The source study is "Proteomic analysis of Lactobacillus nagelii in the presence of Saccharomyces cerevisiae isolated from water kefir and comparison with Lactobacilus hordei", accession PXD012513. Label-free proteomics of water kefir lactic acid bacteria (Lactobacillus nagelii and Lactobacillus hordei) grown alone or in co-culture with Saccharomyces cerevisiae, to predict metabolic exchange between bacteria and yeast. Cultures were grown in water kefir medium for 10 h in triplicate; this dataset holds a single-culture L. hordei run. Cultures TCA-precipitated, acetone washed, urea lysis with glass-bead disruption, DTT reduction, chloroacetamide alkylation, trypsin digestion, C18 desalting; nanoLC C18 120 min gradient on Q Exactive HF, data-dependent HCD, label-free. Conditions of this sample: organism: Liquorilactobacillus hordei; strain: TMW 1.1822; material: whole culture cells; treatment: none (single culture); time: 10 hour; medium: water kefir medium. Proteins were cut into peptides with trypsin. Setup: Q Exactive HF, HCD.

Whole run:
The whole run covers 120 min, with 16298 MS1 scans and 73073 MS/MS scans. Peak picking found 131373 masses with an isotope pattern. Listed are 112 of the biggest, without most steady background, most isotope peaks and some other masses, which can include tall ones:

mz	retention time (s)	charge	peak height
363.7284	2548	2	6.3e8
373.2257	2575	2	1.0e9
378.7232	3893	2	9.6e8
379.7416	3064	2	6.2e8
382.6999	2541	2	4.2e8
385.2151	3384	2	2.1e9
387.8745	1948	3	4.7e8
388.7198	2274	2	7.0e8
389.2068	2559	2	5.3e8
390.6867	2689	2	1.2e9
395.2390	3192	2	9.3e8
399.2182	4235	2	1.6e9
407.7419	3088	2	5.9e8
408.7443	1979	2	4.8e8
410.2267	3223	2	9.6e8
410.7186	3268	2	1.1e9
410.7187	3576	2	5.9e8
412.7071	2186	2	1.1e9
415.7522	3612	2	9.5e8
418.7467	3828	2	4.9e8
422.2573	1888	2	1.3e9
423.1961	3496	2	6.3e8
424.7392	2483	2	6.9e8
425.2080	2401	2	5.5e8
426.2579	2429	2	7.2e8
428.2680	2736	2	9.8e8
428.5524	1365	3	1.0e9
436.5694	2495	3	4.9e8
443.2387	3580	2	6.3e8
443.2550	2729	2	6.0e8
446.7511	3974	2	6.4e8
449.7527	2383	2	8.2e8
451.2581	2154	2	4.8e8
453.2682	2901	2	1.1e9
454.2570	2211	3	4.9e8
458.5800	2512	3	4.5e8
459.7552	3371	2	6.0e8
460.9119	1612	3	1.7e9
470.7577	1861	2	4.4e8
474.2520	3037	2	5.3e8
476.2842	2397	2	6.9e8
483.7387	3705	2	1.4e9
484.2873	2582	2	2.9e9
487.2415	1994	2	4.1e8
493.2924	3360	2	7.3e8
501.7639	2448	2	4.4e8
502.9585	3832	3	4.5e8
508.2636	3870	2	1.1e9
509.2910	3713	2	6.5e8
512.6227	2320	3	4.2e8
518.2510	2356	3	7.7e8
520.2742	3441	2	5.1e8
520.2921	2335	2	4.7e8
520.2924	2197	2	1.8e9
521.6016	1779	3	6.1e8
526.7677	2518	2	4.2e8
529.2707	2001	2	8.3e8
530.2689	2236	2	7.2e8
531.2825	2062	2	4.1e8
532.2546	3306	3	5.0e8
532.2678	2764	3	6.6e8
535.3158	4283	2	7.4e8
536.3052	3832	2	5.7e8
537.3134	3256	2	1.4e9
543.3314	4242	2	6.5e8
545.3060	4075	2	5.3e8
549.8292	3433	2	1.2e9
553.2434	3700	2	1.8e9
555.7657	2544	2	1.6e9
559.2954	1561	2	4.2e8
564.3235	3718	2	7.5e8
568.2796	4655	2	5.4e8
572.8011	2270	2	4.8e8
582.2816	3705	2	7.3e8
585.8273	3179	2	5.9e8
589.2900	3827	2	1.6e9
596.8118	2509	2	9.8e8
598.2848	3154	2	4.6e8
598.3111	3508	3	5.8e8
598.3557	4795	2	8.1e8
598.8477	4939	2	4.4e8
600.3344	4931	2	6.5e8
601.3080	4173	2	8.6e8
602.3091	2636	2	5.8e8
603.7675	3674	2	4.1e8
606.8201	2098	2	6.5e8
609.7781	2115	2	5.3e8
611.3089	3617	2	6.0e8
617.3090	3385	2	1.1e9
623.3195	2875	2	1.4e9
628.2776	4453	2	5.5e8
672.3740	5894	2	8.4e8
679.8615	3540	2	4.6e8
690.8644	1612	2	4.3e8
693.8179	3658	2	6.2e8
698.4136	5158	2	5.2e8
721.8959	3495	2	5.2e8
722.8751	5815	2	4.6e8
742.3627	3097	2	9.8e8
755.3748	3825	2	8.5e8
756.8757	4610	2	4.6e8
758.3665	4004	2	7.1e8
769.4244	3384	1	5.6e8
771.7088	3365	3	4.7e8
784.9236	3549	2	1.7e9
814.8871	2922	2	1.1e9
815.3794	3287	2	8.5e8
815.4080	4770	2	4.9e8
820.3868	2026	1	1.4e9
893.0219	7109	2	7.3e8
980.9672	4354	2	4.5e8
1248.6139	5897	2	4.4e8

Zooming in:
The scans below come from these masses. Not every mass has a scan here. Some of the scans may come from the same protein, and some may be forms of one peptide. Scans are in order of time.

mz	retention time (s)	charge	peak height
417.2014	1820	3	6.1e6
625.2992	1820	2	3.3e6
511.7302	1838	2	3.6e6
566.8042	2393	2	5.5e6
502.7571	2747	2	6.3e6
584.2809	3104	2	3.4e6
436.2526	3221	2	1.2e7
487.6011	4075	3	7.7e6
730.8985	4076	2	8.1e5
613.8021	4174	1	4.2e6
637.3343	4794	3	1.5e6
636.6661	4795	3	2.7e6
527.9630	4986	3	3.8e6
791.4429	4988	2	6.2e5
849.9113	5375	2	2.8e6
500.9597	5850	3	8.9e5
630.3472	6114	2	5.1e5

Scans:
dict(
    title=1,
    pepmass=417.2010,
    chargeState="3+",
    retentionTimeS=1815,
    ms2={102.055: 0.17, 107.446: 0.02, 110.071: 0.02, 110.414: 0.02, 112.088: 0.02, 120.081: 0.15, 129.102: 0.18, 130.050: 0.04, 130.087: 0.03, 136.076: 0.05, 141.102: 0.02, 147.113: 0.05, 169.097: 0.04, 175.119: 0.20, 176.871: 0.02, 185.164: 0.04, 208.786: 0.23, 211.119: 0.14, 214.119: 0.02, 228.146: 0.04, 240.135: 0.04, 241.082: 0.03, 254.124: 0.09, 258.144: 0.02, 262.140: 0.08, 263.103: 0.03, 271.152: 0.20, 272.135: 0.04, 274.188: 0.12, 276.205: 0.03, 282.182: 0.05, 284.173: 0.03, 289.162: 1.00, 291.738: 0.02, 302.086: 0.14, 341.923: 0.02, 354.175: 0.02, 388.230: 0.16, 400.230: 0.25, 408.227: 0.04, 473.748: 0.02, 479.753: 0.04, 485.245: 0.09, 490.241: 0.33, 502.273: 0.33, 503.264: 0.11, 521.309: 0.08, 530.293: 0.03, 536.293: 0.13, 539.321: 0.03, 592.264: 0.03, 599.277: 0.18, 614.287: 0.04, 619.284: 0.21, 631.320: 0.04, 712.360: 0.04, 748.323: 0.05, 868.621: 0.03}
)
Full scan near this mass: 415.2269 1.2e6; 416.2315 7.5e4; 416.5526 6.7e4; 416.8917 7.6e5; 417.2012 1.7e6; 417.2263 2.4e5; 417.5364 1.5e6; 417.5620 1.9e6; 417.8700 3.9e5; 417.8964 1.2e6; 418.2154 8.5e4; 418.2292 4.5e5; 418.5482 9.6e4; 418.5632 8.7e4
Match: ARFDEENNVR (confidence 99%)
From: Polyphosphate kinase (ppk, A0A3S6QNH4, Liquorilactobacillus hordei)
Assignments: 502.273 y4, 490.241 b4, 619.284 b5, 175.119 y1, 102.055 immonium E, 388.230 y3, 120.081 immonium F, 211.119 b2-NH3, 274.188 y2, 485.245 y4-NH3, 748.323 b6, 631.320 y5, 228.146 b2, 614.287 y5-NH3, 112.088 immonium R-NH3

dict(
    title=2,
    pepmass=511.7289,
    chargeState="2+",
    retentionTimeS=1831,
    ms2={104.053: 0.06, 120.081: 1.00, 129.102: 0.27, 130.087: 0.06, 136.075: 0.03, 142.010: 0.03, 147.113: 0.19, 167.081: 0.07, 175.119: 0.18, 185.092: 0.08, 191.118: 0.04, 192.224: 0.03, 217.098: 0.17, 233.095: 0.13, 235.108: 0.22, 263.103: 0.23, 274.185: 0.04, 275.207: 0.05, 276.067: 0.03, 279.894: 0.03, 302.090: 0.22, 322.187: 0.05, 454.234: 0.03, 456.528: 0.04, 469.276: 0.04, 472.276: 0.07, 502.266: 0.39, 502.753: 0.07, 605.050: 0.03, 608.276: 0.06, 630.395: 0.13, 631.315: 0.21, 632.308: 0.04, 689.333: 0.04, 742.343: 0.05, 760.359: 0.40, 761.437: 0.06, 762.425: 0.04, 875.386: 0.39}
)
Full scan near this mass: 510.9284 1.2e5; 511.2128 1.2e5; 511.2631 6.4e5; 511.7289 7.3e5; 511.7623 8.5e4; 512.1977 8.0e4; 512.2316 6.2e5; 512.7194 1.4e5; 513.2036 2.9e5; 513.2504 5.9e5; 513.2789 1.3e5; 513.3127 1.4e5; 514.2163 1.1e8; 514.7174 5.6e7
Compared with scan 1, the neutral mass is about 227.14 Da lighter. Shared peaks include that scan's y1, y2 and y5. Shifted by that mass: scan 1's b4 to 263.103 (b2 here).
Match: FDEENNVR (confidence 99%)
From: Polyphosphate kinase (ppk, A0A3S6QNH4, Liquorilactobacillus hordei)
Assignments: 120.081 immonium F, 760.359 y6, 875.386 y7, 263.103 b2, 235.108 a2, 631.315 y5, 175.119 y1, 742.343 y6-H2O, 274.185 y2

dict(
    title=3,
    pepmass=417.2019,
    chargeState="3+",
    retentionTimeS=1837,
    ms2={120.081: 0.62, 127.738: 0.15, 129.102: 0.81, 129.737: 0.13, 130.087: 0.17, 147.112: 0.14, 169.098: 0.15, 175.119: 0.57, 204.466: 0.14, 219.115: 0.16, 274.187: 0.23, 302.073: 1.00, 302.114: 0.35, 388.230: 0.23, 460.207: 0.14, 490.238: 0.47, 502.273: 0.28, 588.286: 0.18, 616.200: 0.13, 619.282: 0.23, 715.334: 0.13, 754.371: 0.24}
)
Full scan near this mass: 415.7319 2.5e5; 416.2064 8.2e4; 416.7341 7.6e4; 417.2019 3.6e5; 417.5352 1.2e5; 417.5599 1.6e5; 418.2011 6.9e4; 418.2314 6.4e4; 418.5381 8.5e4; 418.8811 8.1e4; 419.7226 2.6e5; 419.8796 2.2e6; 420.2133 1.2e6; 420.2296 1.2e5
Same precursor as scan 1 and at about the same time. The peaks in common include scan 1's b4, b5, y1, y2, y3 and y4.
Match: ARFDEENNVR (confidence 99%)
From: Polyphosphate kinase (ppk, A0A3S6QNH4, Liquorilactobacillus hordei)
Assignments: 120.081 immonium F, 175.119 y1, 490.238 b4, 502.273 y4, 388.230 y3, 619.282 b5, 274.187 y2

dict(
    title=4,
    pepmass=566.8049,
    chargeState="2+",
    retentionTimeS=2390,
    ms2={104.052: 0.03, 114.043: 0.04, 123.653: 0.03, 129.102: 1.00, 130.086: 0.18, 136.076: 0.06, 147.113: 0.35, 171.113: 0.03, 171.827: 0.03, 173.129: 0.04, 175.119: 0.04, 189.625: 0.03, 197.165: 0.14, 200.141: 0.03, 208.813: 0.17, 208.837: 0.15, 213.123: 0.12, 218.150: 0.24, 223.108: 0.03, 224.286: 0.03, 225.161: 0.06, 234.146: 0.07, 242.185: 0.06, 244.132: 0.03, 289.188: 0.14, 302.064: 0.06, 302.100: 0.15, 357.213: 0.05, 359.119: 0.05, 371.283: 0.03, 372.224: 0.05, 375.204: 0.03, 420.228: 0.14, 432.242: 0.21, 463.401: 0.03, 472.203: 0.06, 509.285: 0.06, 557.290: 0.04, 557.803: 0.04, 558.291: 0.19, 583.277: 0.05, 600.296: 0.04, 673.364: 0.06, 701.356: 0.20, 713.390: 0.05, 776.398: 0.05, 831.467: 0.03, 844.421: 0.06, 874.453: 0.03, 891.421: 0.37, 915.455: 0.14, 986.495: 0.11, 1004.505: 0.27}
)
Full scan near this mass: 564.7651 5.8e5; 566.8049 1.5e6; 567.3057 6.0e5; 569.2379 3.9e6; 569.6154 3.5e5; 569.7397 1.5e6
Match: KIDNEIMAAK (confidence 99%)
From: Polyphosphate kinase (ppk, A0A3S6QNH4, Liquorilactobacillus hordei)
Assignments: 129.102 y1-H2O, 891.421 y8, 147.113 y1, 1004.505 y9, 218.150 y2, 558.291 precursor-NH3 2+, 130.086 y1-NH3, 420.228 y4, 289.188 y3, 915.455 b8, 986.495 b9, 242.185 b2, 225.161 b2-NH3, 844.421 b7, 472.203 int IDNE, 357.213 b3, 776.398 y7, 359.119 int DNE, 713.390 b6, 583.277 b5-NH3, 600.296 b5, 557.803 precursor-H2O 2+, 104.052 immonium M, 200.141 y2-H2O

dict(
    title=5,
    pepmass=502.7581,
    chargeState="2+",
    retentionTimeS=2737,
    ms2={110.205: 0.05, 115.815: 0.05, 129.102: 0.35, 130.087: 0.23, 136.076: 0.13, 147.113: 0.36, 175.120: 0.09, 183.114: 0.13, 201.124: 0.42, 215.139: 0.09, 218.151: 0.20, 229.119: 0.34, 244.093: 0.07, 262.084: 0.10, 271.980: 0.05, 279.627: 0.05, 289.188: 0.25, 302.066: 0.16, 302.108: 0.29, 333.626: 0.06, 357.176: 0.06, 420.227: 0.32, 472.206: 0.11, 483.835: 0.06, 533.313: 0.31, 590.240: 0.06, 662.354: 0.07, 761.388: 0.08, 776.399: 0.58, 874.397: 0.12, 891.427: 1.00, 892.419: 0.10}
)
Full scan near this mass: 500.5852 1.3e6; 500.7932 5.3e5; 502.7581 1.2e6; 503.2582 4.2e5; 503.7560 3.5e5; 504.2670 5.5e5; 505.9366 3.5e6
Against scan 4, the neutral mass is about 128.09 Da lighter. Shared peaks include that scan's y1, y2, y3, y4, y7 and y8. Shifted by that mass: that scan's b3 to 229.119 (b2 here), b5 to 472.206 (b4 here).
Match: IDNEIMAAK (confidence 99%)
From: Polyphosphate kinase (ppk, A0A3S6QNH4, Liquorilactobacillus hordei)
Assignments: 891.427 y8, 776.399 y7, 201.124 a2, 147.113 y1, 129.102 y1-H2O, 229.119 b2, 420.227 y4, 533.313 y5, 289.188 y3, 130.087 y1-NH3, 218.151 y2, 874.397 y8-NH3, 472.206 b4, 662.354 y6, 244.093 int NE, 357.176 int NEI

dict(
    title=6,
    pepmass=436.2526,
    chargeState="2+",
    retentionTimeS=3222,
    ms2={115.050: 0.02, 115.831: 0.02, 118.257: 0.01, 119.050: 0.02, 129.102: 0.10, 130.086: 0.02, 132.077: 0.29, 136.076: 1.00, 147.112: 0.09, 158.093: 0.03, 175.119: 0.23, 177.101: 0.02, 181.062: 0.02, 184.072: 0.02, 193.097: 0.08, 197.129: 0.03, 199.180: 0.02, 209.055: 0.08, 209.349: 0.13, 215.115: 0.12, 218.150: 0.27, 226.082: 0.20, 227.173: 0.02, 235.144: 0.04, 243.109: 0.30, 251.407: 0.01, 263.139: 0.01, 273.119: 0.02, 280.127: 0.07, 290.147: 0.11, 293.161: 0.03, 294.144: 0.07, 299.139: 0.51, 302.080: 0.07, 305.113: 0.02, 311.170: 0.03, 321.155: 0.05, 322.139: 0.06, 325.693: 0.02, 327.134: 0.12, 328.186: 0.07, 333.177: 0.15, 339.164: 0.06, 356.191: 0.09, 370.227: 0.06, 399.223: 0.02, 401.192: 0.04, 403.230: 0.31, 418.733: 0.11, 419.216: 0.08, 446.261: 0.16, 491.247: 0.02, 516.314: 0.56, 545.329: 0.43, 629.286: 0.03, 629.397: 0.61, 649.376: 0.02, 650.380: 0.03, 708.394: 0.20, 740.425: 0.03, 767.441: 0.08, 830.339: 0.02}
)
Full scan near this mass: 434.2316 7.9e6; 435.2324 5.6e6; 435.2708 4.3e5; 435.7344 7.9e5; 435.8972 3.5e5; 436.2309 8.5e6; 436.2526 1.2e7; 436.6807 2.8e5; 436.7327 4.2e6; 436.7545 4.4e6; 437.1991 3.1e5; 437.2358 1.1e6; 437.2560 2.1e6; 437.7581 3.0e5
Match: NQLLLDR (confidence 99%)
From: Polyphosphate kinase (ppk, A0A3S6QNH4, Liquorilactobacillus hordei)
Assignments: 629.397 y5, 516.314 y4, 403.230 y3, 243.109 b2, 175.119 y1, 226.082 b2-NH3, 215.115 a2, 290.147 y2, 356.191 b3, 370.227 y6-H2O 2+, 339.164 b3-NH3, 740.425 y6-NH3, 158.093 y1-NH3, 273.119 y2-NH3
Another precursor seems to contribute: YYVLDAK (2+, m/z 436.23): 147.112 y1, 218.150 y2, 327.134 b2, 333.177 y3, 446.261 y4, 545.329 y5, 708.394 y6

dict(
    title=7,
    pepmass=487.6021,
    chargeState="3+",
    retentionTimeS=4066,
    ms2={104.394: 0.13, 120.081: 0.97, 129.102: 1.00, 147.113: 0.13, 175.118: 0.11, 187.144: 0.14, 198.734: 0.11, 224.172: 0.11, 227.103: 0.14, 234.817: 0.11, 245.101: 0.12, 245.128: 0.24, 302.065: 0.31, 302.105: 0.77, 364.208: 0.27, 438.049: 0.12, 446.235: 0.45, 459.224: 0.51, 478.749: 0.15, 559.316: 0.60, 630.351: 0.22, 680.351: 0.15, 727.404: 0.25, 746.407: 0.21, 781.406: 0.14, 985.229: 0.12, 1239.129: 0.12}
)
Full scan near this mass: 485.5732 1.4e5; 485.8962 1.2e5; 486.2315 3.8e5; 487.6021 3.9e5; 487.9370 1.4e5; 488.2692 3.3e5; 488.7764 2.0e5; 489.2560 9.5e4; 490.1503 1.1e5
Match: FKPFVDPALANNK (confidence 90%)
From: Polyphosphate kinase (ppk, A0A3S6QNH4, Liquorilactobacillus hordei)
Assignments: 129.102 y1-H2O, 120.081 immonium F, 559.316 y5, 459.224 int PFVD, 446.235 y4, 364.208 y7 2+, 727.404 y7, 630.351 y6, 147.113 y1

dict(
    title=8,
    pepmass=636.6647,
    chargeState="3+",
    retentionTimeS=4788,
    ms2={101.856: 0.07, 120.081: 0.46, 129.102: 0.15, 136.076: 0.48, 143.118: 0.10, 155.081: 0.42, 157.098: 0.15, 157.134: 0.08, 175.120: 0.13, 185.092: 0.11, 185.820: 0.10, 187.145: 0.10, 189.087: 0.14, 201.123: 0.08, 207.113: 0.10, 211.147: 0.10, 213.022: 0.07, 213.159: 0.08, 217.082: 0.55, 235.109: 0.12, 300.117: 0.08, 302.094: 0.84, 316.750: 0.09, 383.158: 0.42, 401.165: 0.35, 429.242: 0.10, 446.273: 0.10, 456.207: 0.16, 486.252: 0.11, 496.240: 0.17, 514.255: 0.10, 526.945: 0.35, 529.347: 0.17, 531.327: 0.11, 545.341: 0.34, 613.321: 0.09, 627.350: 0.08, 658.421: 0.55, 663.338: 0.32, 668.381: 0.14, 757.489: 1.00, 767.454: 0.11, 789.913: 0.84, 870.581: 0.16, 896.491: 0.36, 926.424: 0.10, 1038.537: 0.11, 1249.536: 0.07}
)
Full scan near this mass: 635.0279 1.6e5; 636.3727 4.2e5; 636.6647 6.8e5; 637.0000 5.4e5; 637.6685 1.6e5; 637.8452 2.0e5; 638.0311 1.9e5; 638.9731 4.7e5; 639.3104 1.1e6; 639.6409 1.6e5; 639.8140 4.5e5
Match: TDIPGVSDNIEVHSIVGR (confidence 90%)
From: Polyphosphate kinase (ppk, A0A3S6QNH4, Liquorilactobacillus hordei)
Assignments: 789.913 y15 2+, 217.082 b2, 896.491 y8, 526.945 y15 3+, 663.338 y12 2+, 456.207 int PGVSD, 189.087 a2, 668.381 y6, 175.120 y1, 531.327 y5, 767.454 y7

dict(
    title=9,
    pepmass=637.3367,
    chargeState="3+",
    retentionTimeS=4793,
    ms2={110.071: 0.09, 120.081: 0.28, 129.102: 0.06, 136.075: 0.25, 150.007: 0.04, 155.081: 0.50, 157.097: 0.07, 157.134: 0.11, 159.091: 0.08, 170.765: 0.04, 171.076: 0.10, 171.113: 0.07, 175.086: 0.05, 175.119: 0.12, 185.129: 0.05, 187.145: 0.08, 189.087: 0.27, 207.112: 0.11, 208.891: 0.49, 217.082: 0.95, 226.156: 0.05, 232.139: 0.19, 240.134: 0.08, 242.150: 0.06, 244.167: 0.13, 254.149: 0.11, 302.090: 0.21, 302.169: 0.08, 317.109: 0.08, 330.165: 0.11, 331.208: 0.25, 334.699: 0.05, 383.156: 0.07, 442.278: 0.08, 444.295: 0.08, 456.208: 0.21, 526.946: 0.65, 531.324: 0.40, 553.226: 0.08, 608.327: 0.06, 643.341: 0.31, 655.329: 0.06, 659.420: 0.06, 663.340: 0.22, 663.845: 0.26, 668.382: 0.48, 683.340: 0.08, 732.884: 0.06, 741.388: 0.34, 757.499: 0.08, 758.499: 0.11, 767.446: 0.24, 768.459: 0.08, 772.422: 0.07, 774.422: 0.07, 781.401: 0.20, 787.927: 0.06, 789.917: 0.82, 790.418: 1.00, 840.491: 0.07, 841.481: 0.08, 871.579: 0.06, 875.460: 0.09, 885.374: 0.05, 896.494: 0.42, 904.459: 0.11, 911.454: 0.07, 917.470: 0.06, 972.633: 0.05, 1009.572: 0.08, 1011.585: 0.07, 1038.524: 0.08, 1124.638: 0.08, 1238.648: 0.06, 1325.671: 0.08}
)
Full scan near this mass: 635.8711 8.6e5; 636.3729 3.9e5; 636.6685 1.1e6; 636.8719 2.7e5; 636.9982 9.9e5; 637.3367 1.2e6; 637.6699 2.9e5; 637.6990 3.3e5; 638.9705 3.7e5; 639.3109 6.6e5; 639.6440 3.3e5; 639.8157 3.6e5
Match: TDIPGVSDNIEVHSIVGR selected as M+2 (confidence 99%)
From: Polyphosphate kinase (ppk, A0A3S6QNH4, Liquorilactobacillus hordei)
Assignments: 790.418 y15 2+ M+1, 217.082 b2, 789.917 y15 2+, 526.946 y15 3+, 155.081 int PG, 668.382 y6, 896.494 y8, 531.324 y5, 741.388 y14 2+, 189.087 a2, 663.845 y12 2+ M+1, 331.208 y3, 767.446 y7, 663.340 y12 2+, 456.208 int PGVSD, 781.401 y15-NH3 2+, 232.139 y2, 175.119 y1, 254.149 int PGV, 330.165 b3, 110.071 immonium H, 1325.671 y12, 317.109 int SDN, 1009.572 y9, 444.295 y4, 302.169 a3, 157.097 int GV, 1238.648 y11, 732.884 y14-NH3 2+, 129.102 int GV-CO, 334.699 y6 2+

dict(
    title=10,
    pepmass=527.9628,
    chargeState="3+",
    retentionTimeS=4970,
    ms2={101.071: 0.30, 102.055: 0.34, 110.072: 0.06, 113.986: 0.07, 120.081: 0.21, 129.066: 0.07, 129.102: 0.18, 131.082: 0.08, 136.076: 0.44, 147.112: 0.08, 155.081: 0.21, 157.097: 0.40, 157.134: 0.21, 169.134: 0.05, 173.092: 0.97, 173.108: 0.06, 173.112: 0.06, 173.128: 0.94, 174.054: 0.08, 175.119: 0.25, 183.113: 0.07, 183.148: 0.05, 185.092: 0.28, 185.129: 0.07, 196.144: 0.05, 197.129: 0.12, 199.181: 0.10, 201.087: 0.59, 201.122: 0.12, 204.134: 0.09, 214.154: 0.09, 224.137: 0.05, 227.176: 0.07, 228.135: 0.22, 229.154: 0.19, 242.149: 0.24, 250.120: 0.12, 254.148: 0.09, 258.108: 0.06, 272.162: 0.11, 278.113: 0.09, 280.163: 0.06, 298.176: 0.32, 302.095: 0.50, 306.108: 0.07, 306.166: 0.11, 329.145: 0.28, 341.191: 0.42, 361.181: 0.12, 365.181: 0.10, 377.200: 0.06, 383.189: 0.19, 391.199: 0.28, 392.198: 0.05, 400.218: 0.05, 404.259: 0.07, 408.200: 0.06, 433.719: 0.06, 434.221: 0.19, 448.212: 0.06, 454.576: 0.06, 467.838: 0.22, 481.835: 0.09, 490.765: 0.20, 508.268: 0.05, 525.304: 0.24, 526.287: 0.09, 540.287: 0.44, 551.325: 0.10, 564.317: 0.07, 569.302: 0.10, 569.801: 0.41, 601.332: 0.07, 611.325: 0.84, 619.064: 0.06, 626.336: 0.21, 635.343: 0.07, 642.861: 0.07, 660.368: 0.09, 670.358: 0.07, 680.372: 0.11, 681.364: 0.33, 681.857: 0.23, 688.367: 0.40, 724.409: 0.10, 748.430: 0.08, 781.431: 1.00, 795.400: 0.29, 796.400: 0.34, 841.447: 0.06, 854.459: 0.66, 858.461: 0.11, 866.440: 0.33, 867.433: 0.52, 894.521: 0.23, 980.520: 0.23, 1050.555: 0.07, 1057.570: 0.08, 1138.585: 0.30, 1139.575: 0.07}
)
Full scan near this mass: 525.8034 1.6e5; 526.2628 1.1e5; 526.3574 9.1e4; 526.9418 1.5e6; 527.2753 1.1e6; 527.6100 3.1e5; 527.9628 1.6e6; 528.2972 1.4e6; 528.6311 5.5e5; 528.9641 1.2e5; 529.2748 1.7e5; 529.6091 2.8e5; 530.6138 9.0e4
Match: SPIINYLGLAAQHGK (confidence 99%)
From: Polyphosphate kinase (ppk, A0A3S6QNH4, Liquorilactobacillus hordei)
Assignments: 781.431 y8, 611.325 y6, 540.287 y5, 136.076 immonium Y, 341.191 y3, 157.097 a2, 688.367 b6, 681.364 b13-NH3 2+, 298.176 b3, 101.071 immonium Q, 185.092 b2, 391.199 int INY, 242.149 int GLA, 525.304 b5, 894.521 y9, 129.102 y1-H2O, 306.166 y6 2+, 858.461 b8, 724.409 y7, 204.134 y2, 660.368 a6, 147.112 y1, 1057.570 y10, 642.861 y12 2+, 670.358 b6-H2O, 601.332 int PIINY, 110.072 immonium H, 841.447 b8-NH3, 280.163 b3-H2O, 408.200 int AAQH
Another precursor seems to contribute: AEQLSALADEFTKR (3+, m/z 526.94): 175.119 y1, 201.087 b2, 329.145 b3, 404.259 y3, 551.325 y4, 680.372 y5, 795.400 y6, 866.440 y7, 1050.555 y9

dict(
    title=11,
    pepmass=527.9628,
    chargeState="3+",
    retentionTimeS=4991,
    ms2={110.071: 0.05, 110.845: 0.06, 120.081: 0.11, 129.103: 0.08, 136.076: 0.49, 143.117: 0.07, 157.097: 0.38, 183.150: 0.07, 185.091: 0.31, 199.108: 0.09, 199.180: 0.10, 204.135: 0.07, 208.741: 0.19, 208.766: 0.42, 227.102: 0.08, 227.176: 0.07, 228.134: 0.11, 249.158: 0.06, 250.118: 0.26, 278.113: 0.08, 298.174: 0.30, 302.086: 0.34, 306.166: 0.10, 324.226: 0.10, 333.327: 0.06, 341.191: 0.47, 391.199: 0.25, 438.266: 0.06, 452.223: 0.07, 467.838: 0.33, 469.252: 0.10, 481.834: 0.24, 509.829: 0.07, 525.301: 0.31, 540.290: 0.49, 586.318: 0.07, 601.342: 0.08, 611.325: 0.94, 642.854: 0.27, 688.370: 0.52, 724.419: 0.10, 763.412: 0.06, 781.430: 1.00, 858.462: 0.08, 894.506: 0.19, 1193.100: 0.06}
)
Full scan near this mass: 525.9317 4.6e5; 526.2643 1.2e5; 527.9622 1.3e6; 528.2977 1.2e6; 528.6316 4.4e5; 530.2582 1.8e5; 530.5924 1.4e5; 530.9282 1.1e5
The same precursor as scan 10 and at about the same time. The peaks in common include that scan's y3, y5, y6, y6 2+, y7, y8, y9 and y12 2+.
Match: SPIINYLGLAAQHGK (confidence 99%)
From: Polyphosphate kinase (ppk, A0A3S6QNH4, Liquorilactobacillus hordei)
Assignments: 781.430 y8, 611.325 y6, 688.370 b6, 136.076 immonium Y, 540.290 y5, 341.191 y3, 157.097 a2, 185.091 b2, 525.301 b5, 298.174 b3, 642.854 y12 2+, 250.118 int NY-CO, 391.199 int INY, 894.506 y9, 228.134 int IN, 469.252 y4, 306.166 y6 2+, 199.180 int II-CO, 724.419 y7, 324.226 int PII, 278.113 int NY, 858.462 b8, 129.103 y1-H2O, 452.223 y4-NH3, 586.318 y11 2+, 227.176 int II, 204.135 y2, 110.071 immonium H

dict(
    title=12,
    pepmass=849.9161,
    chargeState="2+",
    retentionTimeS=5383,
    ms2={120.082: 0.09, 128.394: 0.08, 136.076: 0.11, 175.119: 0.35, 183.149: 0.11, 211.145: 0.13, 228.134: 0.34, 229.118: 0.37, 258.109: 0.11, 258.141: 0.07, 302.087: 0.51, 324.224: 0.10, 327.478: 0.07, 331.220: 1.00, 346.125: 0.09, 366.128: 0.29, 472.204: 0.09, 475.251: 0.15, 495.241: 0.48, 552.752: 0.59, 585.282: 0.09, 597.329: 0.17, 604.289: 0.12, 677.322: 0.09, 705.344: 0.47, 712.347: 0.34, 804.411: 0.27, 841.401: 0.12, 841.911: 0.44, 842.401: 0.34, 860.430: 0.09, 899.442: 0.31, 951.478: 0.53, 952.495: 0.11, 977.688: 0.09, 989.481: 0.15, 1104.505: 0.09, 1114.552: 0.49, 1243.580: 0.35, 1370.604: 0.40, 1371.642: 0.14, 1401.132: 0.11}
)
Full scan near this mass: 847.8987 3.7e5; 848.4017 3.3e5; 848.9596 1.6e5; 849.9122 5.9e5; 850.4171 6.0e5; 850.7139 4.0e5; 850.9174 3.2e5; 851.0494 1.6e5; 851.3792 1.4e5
Match: LDVQEYFVTEAEQK (confidence 99%)
From: Polyphosphate kinase (ppk, A0A3S6QNH4, Liquorilactobacillus hordei)
Assignments: 951.478 y8, 1114.552 y9, 705.344 y6, 229.118 b2, 1243.580 y10, 804.411 y7, 475.251 y4, 1371.642 y11, 604.289 y5, 841.401 precursor-NH3 2+, 136.076 immonium Y, 585.282 b5, 472.204 int DVQE, 677.322 y11-H2O 2+, 120.082 immonium F, 258.141 y2-NH3

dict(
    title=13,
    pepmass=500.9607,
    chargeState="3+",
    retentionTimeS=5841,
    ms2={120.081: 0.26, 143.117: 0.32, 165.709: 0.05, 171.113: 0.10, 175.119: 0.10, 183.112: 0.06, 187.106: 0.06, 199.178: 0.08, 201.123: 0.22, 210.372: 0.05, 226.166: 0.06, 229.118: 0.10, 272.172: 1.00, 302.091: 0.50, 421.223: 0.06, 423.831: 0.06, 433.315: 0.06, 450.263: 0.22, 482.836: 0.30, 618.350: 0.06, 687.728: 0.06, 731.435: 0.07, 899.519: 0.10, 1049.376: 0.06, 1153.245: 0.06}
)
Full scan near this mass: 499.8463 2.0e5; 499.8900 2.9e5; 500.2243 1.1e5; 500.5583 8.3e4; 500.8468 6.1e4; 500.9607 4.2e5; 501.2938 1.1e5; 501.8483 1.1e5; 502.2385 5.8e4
Match: VELLFPALDDKIK (confidence 85%)
From: Polyphosphate kinase (ppk, A0A3S6QNH4, Liquorilactobacillus hordei)
Assignments: 120.081 immonium F, 450.263 y8 2+, 201.123 a2, 229.118 b2, 899.519 y8, 731.435 y6, 618.350 y5

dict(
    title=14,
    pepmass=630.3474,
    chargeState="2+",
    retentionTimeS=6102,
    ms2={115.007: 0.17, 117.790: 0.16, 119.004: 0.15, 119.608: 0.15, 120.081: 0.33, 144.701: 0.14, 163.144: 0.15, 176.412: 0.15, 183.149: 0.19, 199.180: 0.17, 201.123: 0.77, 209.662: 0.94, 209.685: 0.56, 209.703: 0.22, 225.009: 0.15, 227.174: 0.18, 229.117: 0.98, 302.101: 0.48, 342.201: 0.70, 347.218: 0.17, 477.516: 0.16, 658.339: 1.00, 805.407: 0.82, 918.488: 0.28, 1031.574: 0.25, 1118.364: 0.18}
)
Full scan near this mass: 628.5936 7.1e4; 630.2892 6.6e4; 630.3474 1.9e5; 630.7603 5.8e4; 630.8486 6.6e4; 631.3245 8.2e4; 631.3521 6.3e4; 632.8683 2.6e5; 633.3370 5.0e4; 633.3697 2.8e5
Match: VELLFPALDDK (confidence 90%)
From: Polyphosphate kinase (ppk, A0A3S6QNH4, Liquorilactobacillus hordei)
Assignments: 658.339 y6, 229.117 b2, 805.407 y7, 201.123 a2, 342.201 b3, 120.081 immonium F, 918.488 y8, 1031.574 y9, 227.174 int LL, 199.180 int LL-CO

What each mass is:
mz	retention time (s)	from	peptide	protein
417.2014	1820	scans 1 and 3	ARFDEENNVR	ppk
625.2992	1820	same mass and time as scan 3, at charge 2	ARFDEENNVR	ppk
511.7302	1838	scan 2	FDEENNVR	ppk
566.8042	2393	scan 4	KIDNEIMAAK	ppk
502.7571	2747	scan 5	IDNEIMAAK	ppk
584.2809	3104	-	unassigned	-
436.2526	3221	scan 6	NQLLLDR	ppk
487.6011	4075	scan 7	FKPFVDPALANNK	ppk
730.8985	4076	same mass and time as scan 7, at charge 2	FKPFVDPALANNK	ppk
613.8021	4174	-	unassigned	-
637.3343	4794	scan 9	TDIPGVSDNIEVHSIVGR selected as M+2	ppk
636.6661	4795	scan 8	TDIPGVSDNIEVHSIVGR	ppk
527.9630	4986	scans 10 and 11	SPIINYLGLAAQHGK	ppk
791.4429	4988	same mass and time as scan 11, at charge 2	SPIINYLGLAAQHGK	ppk
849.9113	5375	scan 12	LDVQEYFVTEAEQK	ppk
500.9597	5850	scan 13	VELLFPALDDKIK	ppk
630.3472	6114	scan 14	VELLFPALDDK	ppk

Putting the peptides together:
- Scans 1, 2, 3, 4, 5, 6, 7, 8, 9, 10, 11, 12, 13 and 14: 11 peptides of Polyphosphate kinase (ppk, A0A3S6QNH4, Liquorilactobacillus hordei). These scans cover residues 317-329, 379-393, 403-412, 516-525, 570-587, 621-633 and 669-689 of its 719 residues.